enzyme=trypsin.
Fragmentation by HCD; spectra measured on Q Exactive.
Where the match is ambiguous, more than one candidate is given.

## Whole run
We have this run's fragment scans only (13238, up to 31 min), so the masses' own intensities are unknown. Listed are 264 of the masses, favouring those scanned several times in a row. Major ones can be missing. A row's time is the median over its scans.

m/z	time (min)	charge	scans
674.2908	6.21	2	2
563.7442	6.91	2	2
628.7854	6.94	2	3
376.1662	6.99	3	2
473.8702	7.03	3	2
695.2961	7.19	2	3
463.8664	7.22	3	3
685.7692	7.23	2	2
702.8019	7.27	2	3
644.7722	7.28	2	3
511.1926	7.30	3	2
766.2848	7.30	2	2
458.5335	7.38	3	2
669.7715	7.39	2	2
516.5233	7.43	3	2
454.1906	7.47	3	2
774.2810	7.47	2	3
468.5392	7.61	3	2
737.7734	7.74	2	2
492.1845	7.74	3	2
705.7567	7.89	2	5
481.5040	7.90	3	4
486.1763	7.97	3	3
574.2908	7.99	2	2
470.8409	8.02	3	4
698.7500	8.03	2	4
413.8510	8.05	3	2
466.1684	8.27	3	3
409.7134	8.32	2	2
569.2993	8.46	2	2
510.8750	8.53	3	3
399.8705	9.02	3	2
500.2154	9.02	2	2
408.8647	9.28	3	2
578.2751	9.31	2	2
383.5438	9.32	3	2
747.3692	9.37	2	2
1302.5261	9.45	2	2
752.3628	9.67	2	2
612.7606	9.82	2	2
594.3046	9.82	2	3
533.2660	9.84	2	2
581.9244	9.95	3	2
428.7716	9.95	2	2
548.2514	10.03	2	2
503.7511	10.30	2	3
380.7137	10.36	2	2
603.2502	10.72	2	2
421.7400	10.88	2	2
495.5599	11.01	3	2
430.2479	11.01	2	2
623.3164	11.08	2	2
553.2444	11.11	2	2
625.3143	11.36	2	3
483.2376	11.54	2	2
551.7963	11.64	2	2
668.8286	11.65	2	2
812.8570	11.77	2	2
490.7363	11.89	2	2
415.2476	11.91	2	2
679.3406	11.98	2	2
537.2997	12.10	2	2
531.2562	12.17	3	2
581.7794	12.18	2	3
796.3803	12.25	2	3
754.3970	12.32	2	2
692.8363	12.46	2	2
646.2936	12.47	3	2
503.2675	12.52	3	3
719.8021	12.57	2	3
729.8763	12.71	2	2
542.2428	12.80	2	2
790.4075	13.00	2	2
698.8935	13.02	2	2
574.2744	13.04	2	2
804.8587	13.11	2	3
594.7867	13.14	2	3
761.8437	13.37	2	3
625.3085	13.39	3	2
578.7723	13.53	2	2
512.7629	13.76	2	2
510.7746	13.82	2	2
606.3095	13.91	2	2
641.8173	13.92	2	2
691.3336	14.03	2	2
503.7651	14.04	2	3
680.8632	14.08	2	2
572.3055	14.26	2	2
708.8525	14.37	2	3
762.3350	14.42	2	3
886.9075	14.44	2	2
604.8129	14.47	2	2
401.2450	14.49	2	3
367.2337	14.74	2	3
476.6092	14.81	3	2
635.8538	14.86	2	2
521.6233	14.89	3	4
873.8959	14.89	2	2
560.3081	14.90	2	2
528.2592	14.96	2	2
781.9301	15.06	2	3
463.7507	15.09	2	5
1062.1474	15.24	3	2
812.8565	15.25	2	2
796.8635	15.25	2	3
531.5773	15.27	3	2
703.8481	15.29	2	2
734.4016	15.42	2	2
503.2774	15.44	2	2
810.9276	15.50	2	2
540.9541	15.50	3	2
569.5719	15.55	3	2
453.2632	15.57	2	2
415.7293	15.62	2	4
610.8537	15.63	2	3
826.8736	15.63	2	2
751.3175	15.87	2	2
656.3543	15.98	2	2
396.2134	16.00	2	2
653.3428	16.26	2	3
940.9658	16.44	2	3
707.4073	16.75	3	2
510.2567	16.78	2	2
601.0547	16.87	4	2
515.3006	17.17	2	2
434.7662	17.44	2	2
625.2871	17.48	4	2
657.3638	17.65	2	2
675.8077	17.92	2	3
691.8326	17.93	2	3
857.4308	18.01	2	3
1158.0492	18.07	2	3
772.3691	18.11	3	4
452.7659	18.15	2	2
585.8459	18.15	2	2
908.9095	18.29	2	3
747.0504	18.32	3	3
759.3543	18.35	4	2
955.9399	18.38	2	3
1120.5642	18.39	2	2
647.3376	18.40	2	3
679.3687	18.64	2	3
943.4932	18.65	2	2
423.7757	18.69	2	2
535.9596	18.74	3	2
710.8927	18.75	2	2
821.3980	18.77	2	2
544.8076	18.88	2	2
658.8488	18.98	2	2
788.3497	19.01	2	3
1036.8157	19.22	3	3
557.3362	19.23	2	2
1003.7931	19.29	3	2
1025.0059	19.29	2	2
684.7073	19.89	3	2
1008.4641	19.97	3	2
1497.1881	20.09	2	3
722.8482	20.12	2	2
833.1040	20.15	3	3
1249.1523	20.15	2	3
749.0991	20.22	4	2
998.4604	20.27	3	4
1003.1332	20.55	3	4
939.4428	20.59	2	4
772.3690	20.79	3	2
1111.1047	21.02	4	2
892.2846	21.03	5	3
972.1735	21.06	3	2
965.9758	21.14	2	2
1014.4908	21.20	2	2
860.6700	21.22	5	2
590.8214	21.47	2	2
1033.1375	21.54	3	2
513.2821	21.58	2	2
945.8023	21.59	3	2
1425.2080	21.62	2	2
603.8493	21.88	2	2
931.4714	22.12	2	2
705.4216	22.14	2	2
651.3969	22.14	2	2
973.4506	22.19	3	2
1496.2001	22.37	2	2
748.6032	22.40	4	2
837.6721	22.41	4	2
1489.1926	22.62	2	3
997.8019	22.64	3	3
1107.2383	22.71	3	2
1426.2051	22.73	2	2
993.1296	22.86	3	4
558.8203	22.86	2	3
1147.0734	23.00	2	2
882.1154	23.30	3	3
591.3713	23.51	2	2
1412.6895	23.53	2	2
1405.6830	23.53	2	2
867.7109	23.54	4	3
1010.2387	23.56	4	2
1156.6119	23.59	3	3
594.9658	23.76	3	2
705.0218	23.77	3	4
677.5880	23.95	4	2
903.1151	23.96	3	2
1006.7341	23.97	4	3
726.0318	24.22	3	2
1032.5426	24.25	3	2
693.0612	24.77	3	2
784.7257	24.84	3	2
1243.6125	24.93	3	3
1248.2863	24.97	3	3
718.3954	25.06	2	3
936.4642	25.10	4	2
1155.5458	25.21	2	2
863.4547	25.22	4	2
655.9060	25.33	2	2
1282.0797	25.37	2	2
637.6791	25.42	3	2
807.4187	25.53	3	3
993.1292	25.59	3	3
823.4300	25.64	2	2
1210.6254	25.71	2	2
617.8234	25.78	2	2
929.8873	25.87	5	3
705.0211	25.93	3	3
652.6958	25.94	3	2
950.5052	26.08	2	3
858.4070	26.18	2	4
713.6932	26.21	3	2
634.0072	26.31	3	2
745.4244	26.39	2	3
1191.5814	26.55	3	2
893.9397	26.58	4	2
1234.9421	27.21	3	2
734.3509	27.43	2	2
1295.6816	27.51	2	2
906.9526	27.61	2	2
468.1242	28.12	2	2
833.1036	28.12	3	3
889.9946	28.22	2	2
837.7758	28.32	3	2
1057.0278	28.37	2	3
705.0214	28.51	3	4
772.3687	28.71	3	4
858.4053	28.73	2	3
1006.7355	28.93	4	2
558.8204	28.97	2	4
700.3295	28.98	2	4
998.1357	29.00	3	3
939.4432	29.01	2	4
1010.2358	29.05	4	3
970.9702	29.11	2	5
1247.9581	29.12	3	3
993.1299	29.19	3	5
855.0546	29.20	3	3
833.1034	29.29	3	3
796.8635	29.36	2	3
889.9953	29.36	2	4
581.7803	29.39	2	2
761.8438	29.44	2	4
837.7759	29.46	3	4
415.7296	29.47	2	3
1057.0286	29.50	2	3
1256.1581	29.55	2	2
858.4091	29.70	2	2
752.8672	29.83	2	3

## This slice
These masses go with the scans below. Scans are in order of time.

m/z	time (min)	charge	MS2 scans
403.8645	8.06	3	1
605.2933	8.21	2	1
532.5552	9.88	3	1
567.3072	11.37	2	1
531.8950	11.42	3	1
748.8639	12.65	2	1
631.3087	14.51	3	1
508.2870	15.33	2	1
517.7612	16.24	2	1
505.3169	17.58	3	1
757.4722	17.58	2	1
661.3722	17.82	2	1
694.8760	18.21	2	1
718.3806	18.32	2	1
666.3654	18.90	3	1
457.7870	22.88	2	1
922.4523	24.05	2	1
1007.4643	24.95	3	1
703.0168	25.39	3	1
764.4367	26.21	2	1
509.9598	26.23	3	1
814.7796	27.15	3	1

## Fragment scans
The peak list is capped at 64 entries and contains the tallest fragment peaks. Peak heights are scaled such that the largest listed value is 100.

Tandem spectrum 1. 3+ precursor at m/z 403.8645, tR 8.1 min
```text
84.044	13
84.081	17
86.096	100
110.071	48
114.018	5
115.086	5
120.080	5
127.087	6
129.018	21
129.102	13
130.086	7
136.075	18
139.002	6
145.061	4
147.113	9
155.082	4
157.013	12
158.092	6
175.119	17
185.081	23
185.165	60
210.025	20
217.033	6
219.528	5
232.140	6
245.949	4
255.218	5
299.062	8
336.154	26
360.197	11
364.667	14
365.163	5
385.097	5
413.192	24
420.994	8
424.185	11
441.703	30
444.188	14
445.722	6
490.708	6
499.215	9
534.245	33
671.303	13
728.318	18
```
Annotated peaks:
mz,ion
86.096,L/I immonium
185.165,a2
110.071,H immonium
534.245,y4
441.703,y8^2+
336.154,y5^2+
413.192,y7^2+
728.318,y6
175.119,y1
364.667,y6^2+
671.303,y5
84.044,Q-17 immonium
360.197,y3
499.215,y9^2+
232.140,y2
490.708,y9-17^2+
127.087,int GP-28
158.092,y1-17
155.082,int GP
Hits:
  LVDGPGHC(pam)QGR (0.90)

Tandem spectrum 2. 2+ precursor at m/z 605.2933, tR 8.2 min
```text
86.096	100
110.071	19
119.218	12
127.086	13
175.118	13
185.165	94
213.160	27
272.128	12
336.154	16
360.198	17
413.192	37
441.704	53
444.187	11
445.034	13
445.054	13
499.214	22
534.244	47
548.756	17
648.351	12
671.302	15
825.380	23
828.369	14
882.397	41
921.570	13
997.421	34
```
Same neutral mass as scan 1, at another charge and at about the same time. The peaks in common include scan 1's y1, y3, y4, y5, y5^2+, y7^2+, y8^2+ and y9^2+.
Annotated peaks:
mz,ion
86.096,L/I immonium
185.165,a2
441.704,y8^2+
534.244,y4
882.397,y8
413.192,y7^2+
997.421,y9
213.160,b2
825.380,y7
499.214,y9^2+
110.071,H immonium
360.198,y3
548.756,y10^2+
336.154,y5^2+
671.302,y5
175.118,y1
Hits:
  LVDGPGHC(pam)QGR (0.90)

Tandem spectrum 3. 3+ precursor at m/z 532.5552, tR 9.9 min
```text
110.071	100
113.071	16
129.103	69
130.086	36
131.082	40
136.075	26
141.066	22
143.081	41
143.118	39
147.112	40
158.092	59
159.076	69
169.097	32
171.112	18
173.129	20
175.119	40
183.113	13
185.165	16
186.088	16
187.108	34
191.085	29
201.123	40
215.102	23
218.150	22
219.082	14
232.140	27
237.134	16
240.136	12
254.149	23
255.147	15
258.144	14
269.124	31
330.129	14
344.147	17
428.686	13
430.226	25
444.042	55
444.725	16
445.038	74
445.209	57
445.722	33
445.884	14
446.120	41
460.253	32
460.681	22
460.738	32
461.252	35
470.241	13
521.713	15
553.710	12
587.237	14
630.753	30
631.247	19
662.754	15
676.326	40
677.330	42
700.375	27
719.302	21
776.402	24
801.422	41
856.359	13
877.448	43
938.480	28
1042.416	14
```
Annotated peaks:
mz,ion
110.071,H immonium
129.103,y1-18
159.076,b2
201.123,y2-17
147.112,y1
131.082,a2
130.086,y1-17
630.753,y11-64^2+
254.149,b3-18
218.150,y2
460.681,y7^2+
141.066,b2-18
719.302,y12^2+
662.754,y11^2+
521.713,y9-64^2+
258.144,int GLS
428.686,y7-64^2+
856.359,y7-64
553.710,y9^2+
240.136,int GLS-18
Hits:
  TGLSMGEHC(cam)EEM(ox)AK (0.85)
  anything else (0.15)

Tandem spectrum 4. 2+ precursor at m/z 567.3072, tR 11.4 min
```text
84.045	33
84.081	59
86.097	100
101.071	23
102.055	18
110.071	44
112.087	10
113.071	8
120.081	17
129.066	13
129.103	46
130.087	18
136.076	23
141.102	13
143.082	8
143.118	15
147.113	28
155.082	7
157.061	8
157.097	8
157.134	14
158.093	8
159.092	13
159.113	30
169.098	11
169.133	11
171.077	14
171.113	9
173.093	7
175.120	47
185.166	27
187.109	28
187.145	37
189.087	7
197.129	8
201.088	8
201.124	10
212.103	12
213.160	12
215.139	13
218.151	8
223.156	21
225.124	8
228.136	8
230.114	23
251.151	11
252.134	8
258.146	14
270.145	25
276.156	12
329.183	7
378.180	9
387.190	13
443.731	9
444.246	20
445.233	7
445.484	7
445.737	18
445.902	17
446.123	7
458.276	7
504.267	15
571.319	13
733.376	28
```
Annotated peaks:
mz,ion
86.097,L/I immonium
84.081,K-17 immonium
129.103,y1-18
84.045,E-18 immonium
159.113,a2
733.376,y6
187.109,b2
147.113,y1
270.145,b3-18
101.071,Q immonium
444.246,int TITQ
102.055,E immonium
130.087,y1-17
504.267,y4
258.146,y2-18
387.190,y3-18
276.156,y2
169.098,b2-18
329.183,int TQV
Hits:
  VSTITQVEEK (0.99)

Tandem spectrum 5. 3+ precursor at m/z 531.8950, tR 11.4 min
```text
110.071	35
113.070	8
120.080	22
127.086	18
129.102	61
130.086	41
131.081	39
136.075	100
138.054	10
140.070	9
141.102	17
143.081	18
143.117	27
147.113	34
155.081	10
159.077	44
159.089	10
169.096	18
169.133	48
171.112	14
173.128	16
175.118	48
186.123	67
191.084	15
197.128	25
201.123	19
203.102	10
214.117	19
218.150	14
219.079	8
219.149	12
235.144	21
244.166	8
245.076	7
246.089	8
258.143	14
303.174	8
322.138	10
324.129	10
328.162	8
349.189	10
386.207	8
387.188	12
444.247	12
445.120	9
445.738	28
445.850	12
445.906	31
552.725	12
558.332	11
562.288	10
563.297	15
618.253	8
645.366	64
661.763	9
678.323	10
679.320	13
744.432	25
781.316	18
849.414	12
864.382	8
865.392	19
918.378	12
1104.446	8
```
Annotated peaks:
mz,ion
129.102,y1-18
159.077,b2
130.086,y1-17
131.081,a2
110.071,H immonium
147.113,y1
201.123,y2-17
781.316,y6
258.143,int GLS
218.150,y2
552.725,y9^2+
918.378,y7
349.189,y3
324.129,int GEH
661.763,y11^2+
618.253,y10^2+
1104.446,y9
244.166,a3
Hits:
  TGLSMGEHC(cam)E(me)EMAK (0.45)
  TGLSMGEHC(cam)EE(me)MAK (0.45)

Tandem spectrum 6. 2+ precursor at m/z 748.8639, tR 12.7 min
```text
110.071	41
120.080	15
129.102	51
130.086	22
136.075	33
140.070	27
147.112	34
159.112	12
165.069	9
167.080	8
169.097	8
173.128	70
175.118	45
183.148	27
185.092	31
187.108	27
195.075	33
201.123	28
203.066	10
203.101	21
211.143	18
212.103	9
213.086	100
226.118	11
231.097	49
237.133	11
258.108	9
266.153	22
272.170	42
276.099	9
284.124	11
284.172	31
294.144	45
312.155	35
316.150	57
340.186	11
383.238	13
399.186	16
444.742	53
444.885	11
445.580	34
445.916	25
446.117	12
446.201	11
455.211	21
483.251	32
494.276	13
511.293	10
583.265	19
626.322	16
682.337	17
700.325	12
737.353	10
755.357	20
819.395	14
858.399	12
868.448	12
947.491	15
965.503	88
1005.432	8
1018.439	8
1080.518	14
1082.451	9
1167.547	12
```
Annotated peaks:
mz,ion
213.086,b2-18
965.503,y8
129.102,y1-18
231.097,b2
110.071,H immonium
312.155,b3-18
147.112,y1
483.251,y8^2+
284.172,y2
130.086,y1-17
455.211,int DPLE
203.101,a2
755.357,y6
583.265,int PLEDQ
682.337,int PLEDQV
626.322,y5
399.186,b4-18
947.491,y8-18
1080.518,y9
383.238,y3
494.276,y4-17
1167.547,y10
868.448,y7
340.186,int PLE
511.293,y4
737.353,y6-18
Hits:
  ETVSDPLEDQVHK (0.99)

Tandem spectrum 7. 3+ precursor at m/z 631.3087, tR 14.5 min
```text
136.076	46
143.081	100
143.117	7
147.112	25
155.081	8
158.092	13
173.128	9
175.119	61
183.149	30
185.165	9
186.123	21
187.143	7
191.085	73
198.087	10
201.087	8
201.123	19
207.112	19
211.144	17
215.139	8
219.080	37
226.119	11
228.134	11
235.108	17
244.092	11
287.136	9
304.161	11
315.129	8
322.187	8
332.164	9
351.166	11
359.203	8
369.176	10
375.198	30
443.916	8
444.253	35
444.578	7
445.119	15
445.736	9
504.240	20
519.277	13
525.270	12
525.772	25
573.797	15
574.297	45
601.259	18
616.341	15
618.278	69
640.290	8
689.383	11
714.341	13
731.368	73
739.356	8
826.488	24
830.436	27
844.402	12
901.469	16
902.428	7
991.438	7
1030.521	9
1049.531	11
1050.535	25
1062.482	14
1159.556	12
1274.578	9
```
Annotated peaks:
mz,ion
731.368,y6
191.085,a2
618.278,y5
175.119,y1
219.080,b2
375.198,y3
830.436,y7
504.240,y4
201.123,int VT
601.259,y5-17
901.469,y8
1062.482,b10
714.341,y6-17
158.092,y1-17
1159.556,y10
244.092,int NE
228.134,int LN
304.161,y2
332.164,int MVT
1274.578,y11
1030.521,y9
287.136,y2-17
173.128,int VT-28
201.087,int EA
315.129,int NEA
991.438,b9
Hits:
  SMVTGK(me)DEEAVLNEAER (0.40)
  SMVTGKD(me)EEAVLNEAER (0.35)
  anything else (0.25)

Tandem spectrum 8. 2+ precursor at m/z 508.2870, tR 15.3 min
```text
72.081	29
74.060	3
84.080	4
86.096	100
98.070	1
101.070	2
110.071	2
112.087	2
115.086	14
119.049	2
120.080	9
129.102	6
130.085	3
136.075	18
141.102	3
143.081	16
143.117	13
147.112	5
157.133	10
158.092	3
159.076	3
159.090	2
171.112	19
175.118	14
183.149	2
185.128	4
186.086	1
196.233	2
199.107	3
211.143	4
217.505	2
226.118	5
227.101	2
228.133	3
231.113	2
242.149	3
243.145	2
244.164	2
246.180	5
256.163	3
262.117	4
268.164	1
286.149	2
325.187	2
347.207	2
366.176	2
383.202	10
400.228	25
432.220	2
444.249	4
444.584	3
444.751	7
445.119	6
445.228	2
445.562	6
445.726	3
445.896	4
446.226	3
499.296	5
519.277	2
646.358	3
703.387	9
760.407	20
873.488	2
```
Annotated peaks:
mz,ion
86.096,L/I immonium
72.081,V immonium
400.228,y3
760.407,y7
171.112,int LG
143.081,b2
115.086,a2
175.118,y1
143.117,int LG-28
157.133,int AL-28
383.202,y3-17
703.387,y6
120.080,F immonium
499.296,y4
226.118,int PQ
185.128,int AL
262.117,int GGF
256.163,b3
228.133,int LGG
242.149,int ALG
646.358,y5
158.092,y1-17
101.070,Q immonium
873.488,y8
112.087,R-17 immonium
325.187,int VPQ
286.149,y2-17
Hits:
  AALGGFVPQR (0.99)

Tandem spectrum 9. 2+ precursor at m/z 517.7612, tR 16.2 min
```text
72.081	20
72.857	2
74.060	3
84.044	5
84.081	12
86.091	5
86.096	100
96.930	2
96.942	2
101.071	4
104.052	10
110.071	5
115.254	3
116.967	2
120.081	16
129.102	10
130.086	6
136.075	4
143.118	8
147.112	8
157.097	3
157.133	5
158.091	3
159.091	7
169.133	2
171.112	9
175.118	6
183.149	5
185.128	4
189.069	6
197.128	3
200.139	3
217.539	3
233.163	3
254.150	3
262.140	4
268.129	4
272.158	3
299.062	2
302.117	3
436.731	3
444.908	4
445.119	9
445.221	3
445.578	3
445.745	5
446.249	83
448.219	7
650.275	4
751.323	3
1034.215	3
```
Annotated peaks:
mz,ion
86.096,L/I immonium
84.081,K-17 immonium
129.102,y1-18
171.112,b2
143.118,a2
147.112,y1
159.091,W immonium
448.219,y3
130.086,y1-17
650.275,y5
262.140,y2
74.060,T immonium
751.323,y6
272.158,int GLT
254.150,int GLT-18
Hits:
  LGLTSDWDK (0.99)

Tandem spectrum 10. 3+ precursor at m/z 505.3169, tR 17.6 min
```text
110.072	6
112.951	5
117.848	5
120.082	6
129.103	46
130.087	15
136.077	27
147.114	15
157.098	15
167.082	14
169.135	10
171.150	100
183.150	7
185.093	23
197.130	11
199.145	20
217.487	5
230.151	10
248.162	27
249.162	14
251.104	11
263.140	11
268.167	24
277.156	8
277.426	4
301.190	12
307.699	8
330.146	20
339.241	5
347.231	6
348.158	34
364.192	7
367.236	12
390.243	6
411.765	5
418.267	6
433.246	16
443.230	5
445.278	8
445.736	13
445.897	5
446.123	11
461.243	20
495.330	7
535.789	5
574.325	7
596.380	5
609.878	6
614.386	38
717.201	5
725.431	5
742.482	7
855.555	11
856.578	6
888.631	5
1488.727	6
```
Annotated peaks:
mz,ion
171.150,a2
129.103,y1-18
614.386,y6
348.158,int PSY
136.077,Y immonium
248.162,y2
268.167,int PVA
330.146,int PSY-18
461.243,int PSYL
199.145,b2
130.087,y1-17
147.114,y1
367.236,int PVAV
855.555,y8
230.151,y2-18
307.699,y6^2+
742.482,y7
574.325,int PSYLL
609.878,y11^2+
390.243,int YLL
347.231,y3
418.267,y4
339.241,int LKP
596.380,y6-18
Hits:
  VVPSYLLKPVAVTK (0.99)

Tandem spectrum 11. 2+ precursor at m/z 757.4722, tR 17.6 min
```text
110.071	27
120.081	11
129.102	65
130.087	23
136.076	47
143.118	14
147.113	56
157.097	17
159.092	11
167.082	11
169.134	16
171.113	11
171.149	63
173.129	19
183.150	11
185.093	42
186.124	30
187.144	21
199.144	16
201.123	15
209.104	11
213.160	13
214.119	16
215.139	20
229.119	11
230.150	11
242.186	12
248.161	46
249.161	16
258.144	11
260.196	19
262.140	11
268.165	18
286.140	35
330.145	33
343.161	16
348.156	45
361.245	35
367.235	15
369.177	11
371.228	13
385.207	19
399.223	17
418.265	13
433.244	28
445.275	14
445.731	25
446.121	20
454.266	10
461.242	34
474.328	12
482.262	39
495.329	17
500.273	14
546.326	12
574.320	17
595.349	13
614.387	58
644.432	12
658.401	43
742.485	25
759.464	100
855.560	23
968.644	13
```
Same neutral mass as scan 10, at another charge and at about the same time. Recurring here: scan 10's b2, y1, y2, y4, y6, y7 and y8.
Annotated peaks:
mz,ion
129.102,y1-18
171.149,a2
614.387,y6
147.113,y1
136.076,Y immonium
248.161,y2
348.156,int PSY
658.401,y12^2+
461.242,int PSYL
330.145,int PSY-18
742.485,y7
130.087,y1-17
855.560,y8
268.165,int PVA
574.320,int PSYLL
199.144,b2
367.235,int PVAV
418.265,y4
371.228,int VAVT
968.644,y9
230.150,y2-18
Hits:
  VVPSYLLKPVAVTK (0.99)

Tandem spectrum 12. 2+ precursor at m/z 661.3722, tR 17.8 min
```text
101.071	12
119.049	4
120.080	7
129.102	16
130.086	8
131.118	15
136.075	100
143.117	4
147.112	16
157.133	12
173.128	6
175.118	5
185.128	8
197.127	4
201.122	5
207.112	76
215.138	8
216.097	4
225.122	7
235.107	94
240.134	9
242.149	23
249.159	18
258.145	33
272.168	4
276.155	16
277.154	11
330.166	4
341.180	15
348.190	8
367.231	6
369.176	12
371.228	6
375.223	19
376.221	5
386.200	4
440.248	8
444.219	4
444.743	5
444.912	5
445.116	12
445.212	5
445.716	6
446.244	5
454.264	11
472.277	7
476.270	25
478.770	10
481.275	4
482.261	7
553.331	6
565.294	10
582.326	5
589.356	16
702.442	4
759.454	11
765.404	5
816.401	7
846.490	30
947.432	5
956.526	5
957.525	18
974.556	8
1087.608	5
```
Annotated peaks:
mz,ion
136.075,Y immonium
235.107,b2
207.112,a2
258.145,y2-18
846.490,y8
476.270,y4
242.149,int IQ
375.223,y3
957.525,y9-17
276.155,y2
147.112,y1
589.356,y5
129.102,y1-18
157.133,int AI-28
101.071,Q immonium
759.454,y7
478.770,y9-18^2+
974.556,y9
130.086,y1-17
185.128,int AI
215.138,int LT
348.190,b3
371.228,y7-18^2+
173.128,int TV-28
201.122,int TV
216.097,int QS
702.442,y6
330.166,int TVE
386.200,int IQSG
197.127,int LT-18
Hits:
  YAIQSGLLTVEK (0.99)

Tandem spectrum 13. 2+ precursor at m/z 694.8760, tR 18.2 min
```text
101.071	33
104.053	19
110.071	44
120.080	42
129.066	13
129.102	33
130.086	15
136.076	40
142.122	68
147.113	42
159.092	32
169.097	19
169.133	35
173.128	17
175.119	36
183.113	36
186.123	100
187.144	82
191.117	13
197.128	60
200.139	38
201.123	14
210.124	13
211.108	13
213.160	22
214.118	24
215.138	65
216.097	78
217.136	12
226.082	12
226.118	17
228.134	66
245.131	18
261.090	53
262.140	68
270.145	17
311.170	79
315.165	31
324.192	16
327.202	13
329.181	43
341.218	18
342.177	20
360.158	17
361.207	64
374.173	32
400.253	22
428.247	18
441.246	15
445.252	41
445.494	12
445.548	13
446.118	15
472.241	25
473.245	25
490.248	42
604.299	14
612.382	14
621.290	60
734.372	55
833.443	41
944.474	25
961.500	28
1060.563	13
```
Annotated peaks:
mz,ion
187.144,a2
311.170,b3-18
262.140,y2
215.138,b2
361.207,y3
197.128,b2-18
621.290,y5
734.372,y6
329.181,b3
147.113,y1
490.248,y4
833.443,y7
129.102,y1-18
101.071,Q immonium
374.173,int IME
315.165,int TNV
961.500,y8
944.474,y8-17
473.245,int VIME
472.241,y4-18
400.253,a4
342.177,int NVQ
104.053,M immonium
428.247,b4
341.218,int QVI
360.158,int MEV
441.246,int NVQV
130.086,y1-17
327.202,int VQV
1060.563,y9
Hits:
  ITNVQVIMEVDK (0.99)

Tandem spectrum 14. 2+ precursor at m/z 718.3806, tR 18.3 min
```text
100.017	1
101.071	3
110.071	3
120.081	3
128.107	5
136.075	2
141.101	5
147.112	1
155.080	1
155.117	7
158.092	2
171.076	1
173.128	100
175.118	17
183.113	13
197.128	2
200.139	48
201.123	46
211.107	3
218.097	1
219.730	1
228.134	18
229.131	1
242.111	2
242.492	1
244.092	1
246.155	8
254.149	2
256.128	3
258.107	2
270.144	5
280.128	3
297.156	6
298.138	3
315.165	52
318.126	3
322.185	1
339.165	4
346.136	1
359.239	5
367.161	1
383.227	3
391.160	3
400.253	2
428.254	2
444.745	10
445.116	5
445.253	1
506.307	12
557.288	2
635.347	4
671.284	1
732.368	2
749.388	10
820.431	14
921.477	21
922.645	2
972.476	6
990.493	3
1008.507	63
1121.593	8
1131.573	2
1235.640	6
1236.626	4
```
Annotated peaks:
mz,ion
173.128,a2
1008.507,y9
315.165,b3
200.139,int NL-28
201.123,b2
921.477,y8
228.134,int NL
175.118,y1
820.431,y7
183.113,b2-18
506.307,y4
749.388,y6
246.155,y2
1121.593,y10
1235.640,y11
297.156,b3-18
359.239,y3
635.347,y5
120.081,F immonium
990.493,y9-18
391.160,int NEF
298.138,b3-17
428.254,b4
400.253,a4
158.092,y1-17
732.368,y6-17
244.092,int NE
229.131,y2-17
Hits:
  TVNLSTANEFIAR (0.99)

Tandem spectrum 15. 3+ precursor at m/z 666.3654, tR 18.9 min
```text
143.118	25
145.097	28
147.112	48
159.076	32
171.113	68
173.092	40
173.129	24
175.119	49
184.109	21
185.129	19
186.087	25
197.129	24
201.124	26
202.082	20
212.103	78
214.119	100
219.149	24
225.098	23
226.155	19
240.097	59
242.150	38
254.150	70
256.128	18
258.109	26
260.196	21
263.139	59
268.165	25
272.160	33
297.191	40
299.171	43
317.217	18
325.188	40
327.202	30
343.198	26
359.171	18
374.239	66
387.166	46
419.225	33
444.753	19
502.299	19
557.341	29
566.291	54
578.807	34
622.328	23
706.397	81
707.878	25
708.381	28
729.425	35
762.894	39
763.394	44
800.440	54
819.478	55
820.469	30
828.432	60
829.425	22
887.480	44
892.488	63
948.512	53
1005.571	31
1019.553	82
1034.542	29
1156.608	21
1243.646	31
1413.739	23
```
Annotated peaks:
mz,ion
1019.553,y10
706.397,y7
254.150,b3-18
171.113,b2
374.239,y4
819.478,y8
948.512,y9
147.112,y1
763.394,y15-17^2+ iso1
299.171,int LQG
325.188,y6^2+
762.894,y15-17^2+
578.807,y11^2+
272.160,b3
1243.646,y12
343.198,b4
143.118,a2
622.328,y12^2+
1413.739,y14
260.196,y2
1156.608,y11
502.299,y5
317.217,y3
Hits:
  LGTALQGLSHAEIGFQGGLK (0.99)

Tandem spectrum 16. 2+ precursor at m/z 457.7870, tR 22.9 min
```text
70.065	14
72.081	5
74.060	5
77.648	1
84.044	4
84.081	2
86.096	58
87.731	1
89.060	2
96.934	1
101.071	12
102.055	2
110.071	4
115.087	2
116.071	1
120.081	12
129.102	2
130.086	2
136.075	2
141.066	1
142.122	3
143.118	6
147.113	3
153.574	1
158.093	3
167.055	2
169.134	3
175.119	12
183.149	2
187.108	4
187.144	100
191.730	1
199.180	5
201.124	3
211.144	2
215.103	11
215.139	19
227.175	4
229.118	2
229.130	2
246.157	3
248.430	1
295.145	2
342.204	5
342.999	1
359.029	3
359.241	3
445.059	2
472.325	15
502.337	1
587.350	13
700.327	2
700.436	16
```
Annotated peaks:
mz,ion
187.144,a2
86.096,L/I immonium
215.139,b2
700.436,y6
472.325,y4
587.350,y5
175.119,y1
74.060,T immonium
199.180,int LI-28
342.204,y6-17^2+
227.175,int LI
246.157,y2
201.124,int LD-28
359.241,y3
158.093,y1-17
229.130,y2-17
229.118,int LD
Hits:
  LTLDLIAR (0.99)

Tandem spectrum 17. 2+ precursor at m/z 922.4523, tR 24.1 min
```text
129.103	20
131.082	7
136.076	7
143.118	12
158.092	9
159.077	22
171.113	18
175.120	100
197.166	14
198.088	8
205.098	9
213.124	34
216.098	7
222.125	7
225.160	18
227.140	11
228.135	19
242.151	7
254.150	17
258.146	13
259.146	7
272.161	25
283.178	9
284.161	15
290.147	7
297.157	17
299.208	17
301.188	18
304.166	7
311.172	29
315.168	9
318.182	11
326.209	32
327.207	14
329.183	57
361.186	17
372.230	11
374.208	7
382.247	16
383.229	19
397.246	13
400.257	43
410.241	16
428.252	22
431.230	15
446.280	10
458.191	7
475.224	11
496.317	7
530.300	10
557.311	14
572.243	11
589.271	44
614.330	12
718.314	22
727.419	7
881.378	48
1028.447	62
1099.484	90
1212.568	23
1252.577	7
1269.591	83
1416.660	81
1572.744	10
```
Annotated peaks:
mz,ion
175.120,y1
1099.484,y9
1269.591,y11
1416.660,y12
1028.447,y8
329.183,b4
881.378,y7
589.271,y5
400.257,a5
311.172,b4-18
272.161,b3
1212.568,y10
428.252,b5
718.314,y6
159.077,b2
228.135,int GLG
171.113,int GL
301.188,a4
361.186,y3
254.150,b3-18
410.241,b5-18
327.207,int GLGV
557.311,b6-18
614.330,b7-18
143.118,int GL-28
475.224,y4
572.243,y5-17
318.182,int FGL
1572.744,y14
158.092,y1-17
205.098,int FG
290.147,y2
727.419,b8-18
304.166,int GVF
242.151,int GLA
136.076,Y immonium
131.082,a2
Hits:
  TGLGVFGLAFYENNADR (0.99)

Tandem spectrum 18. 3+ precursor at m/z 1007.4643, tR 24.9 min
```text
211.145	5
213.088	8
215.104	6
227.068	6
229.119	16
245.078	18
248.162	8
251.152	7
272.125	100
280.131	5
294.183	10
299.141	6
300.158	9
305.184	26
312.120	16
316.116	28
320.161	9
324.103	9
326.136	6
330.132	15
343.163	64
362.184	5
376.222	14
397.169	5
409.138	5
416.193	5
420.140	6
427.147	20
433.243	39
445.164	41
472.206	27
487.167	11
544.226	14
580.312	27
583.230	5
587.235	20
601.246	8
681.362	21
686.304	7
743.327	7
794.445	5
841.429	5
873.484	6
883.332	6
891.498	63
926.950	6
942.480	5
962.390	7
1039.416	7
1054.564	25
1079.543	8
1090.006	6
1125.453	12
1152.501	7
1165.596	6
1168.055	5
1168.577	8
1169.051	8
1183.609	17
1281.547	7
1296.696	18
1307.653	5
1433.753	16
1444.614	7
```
Annotated peaks:
mz,ion
305.184,y3
229.119,b2
544.226,b5
300.158,b3
248.162,y2
Hits:
  VEAEDLGIYYC(cam)WQNTHFPQTFGGGTK selected as M+2 (0.40)
  anything else (0.60)

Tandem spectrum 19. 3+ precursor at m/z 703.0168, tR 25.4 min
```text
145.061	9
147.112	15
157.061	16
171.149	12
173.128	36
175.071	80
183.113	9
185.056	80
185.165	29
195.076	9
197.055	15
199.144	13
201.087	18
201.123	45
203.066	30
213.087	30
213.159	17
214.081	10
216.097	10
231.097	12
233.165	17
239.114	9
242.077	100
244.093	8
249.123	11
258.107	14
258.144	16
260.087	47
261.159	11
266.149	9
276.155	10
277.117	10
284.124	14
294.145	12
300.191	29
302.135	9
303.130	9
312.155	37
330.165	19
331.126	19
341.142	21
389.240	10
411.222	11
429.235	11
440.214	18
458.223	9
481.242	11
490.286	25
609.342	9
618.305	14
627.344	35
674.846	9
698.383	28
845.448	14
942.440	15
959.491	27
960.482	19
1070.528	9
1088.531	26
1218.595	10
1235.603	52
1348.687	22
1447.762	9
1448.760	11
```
Annotated peaks:
mz,ion
242.077,b3-18
175.071,a2
185.056,b2-18
1235.603,y10
260.087,b3
201.123,int TV
312.155,int ETV-18
173.128,int TV-28
627.344,y5
213.087,int ET-18
203.066,b2
185.165,int VI-28
300.191,int TVV
698.383,y6
959.491,y8
1088.531,y9
490.286,y4
1348.687,y11
330.165,int ETV
331.126,b4
201.087,int AE
233.165,int IF-28
213.159,int VI
258.144,y2-18
147.112,y1
618.305,y10^2+
258.107,int GAE
845.448,y7
284.124,int AET-18
199.144,int VV
231.097,int ET
171.149,int VV-28
1448.760,y12 iso1
261.159,int IF
481.242,int HTLE
429.235,int ETVV
249.123,int FE-28
389.240,y3
276.155,y2
277.117,int FE
216.097,int SGA
1447.762,y12
303.130,a4
1070.528,y9-18
183.113,int TV-18
674.846,y11^2+
239.114,int HT
145.061,int SG
302.135,int AET
244.093,int EN
Hits:
  DSGAETVVIFENFAHTLEK (0.99)

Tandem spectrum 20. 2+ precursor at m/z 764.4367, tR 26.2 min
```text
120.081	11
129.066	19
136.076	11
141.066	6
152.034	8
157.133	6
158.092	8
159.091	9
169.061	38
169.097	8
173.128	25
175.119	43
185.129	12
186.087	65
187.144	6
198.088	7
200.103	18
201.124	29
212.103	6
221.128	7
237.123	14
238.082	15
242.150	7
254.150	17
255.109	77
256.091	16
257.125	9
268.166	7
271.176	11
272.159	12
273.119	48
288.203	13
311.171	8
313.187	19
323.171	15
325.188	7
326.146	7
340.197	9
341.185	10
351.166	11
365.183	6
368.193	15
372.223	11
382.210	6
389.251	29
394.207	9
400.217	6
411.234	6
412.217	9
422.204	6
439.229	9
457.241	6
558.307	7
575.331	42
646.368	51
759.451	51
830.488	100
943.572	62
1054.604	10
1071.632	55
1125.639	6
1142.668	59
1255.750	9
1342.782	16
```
Annotated peaks:
mz,ion
830.488,y7
255.109,b3-18
186.087,b2
943.572,y8
1142.668,y10
1071.632,y9
646.368,y5
759.451,y6
273.119,b3
175.119,y1
575.331,y4
169.061,b2-17
201.124,int SL
389.251,y3
173.128,int SL-28
313.187,int LAQ
200.103,int AQ
254.150,int SLA-18
1342.782,y12
256.091,b3-17
368.193,b4-18
288.203,y2
185.129,int LA
272.159,int SLA
372.223,y3-17
271.176,y2-17
1054.604,y9-17
159.091,W immonium
1255.750,y11
439.229,b5-18
158.092,a2
558.307,y4-17
242.150,int QL
157.133,int LA-28
400.217,int QSLA
457.241,b5
1125.639,y10-17
Hits:
  GQSLAQLALAWTLR (0.99)

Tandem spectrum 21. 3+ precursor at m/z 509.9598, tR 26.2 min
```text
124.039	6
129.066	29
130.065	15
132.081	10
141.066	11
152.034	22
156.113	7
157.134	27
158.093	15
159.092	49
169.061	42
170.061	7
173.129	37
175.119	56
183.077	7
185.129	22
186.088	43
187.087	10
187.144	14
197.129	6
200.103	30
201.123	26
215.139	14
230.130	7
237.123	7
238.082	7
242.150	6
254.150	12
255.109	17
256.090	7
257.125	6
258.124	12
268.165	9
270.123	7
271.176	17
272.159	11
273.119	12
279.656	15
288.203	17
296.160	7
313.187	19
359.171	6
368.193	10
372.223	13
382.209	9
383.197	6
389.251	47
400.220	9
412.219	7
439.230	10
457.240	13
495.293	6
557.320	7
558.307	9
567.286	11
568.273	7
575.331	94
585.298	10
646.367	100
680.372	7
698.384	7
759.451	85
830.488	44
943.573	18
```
Same neutral mass as scan 20, in a different charge state and at about the same time. Recurring here: that scan's y1, y2, y3, y4, y5, y6, y7 and y8.
Annotated peaks:
mz,ion
646.367,y5
575.331,y4
759.451,y6
175.119,y1
159.092,W immonium
389.251,y3
830.488,y7
186.088,b2
169.061,b2-17
173.129,int SL-28
200.103,int AQ
157.134,int LA-28
201.123,int SL
185.129,int LA
313.187,int LAQ
943.573,y8
255.109,b3-18
271.176,y2-17
288.203,y2
279.656,y4-17^2+
158.093,a2
215.139,int TL
187.144,int TL-28
457.240,b5
372.223,y3-17
254.150,int SLA-18
258.124,int AW
273.119,b3
567.286,b6-18
272.159,int SLA
585.298,b6
439.230,b5-18
368.193,b4-18
400.220,int QSLA
558.307,y4-17
230.130,int AW-28
698.384,b7
680.372,b7-18
568.273,b6-17
256.090,b3-17
557.320,y4-18
197.129,int TL-18
242.150,int QL
359.171,int AWT
Hits:
  GQSLAQLALAWTLR (0.99)

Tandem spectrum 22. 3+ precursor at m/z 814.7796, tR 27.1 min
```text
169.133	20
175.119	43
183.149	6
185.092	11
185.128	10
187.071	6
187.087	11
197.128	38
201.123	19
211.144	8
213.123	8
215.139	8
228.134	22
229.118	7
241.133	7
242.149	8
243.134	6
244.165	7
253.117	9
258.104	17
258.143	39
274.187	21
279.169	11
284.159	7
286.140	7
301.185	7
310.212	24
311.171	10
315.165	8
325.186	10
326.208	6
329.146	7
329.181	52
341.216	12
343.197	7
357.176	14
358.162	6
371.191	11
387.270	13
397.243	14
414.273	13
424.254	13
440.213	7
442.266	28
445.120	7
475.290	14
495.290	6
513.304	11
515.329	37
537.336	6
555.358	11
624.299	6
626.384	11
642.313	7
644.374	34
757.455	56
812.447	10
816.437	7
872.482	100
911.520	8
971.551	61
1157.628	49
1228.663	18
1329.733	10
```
Annotated peaks:
mz,ion
872.482,y7
971.551,y8
757.455,y6
329.181,b4
1157.628,y9
175.119,y1
258.143,b3
515.329,y4
644.374,y5
442.266,b5
228.134,int GVA
274.187,y2
201.123,int VT
1228.663,y10
357.176,int AGEV
424.254,b5-18
387.270,y3
414.273,a5
341.216,int QIV
626.384,b7
371.191,int LEQ
311.171,b4-18
812.447,b9
185.128,int AI
215.139,int LE-28
911.520,b10
242.149,int QI
286.140,int GEV
229.118,int EV
301.185,a4
537.336,b6-18
358.162,int DLE
243.134,int LE
187.071,int GE
Hits:
  TGVAIIAGEVTTTAWVDLEQIVR (0.99)

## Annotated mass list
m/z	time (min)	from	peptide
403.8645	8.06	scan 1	LVDGPGHC(pam)QGR
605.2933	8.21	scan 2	LVDGPGHC(pam)QGR
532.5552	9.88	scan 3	TGLSMGEHC(cam)EEM(ox)AK
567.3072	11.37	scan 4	VSTITQVEEK
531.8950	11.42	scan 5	TGLSMGEHC(cam)E(me)EMAK (site uncertain)
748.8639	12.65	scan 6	ETVSDPLEDQVHK
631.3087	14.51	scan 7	SMVTGK(me)DEEAVLNEAER (only a guess)
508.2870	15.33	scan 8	AALGGFVPQR
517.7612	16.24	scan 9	LGLTSDWDK
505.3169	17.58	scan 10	VVPSYLLKPVAVTK
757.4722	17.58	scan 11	VVPSYLLKPVAVTK
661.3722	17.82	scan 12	YAIQSGLLTVEK
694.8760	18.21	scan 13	ITNVQVIMEVDK
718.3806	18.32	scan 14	TVNLSTANEFIAR
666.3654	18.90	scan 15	LGTALQGLSHAEIGFQGGLK
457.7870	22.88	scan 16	LTLDLIAR
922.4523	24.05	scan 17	TGLGVFGLAFYENNADR
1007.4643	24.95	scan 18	VEAEDLGIYYC(cam)WQNTHFPQTFGGGTK selected as M+2 (only a guess)
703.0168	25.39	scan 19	DSGAETVVIFENFAHTLEK
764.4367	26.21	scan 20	GQSLAQLALAWTLR
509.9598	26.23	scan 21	GQSLAQLALAWTLR
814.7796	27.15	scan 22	TGVAIIAGEVTTTAWVDLEQIVR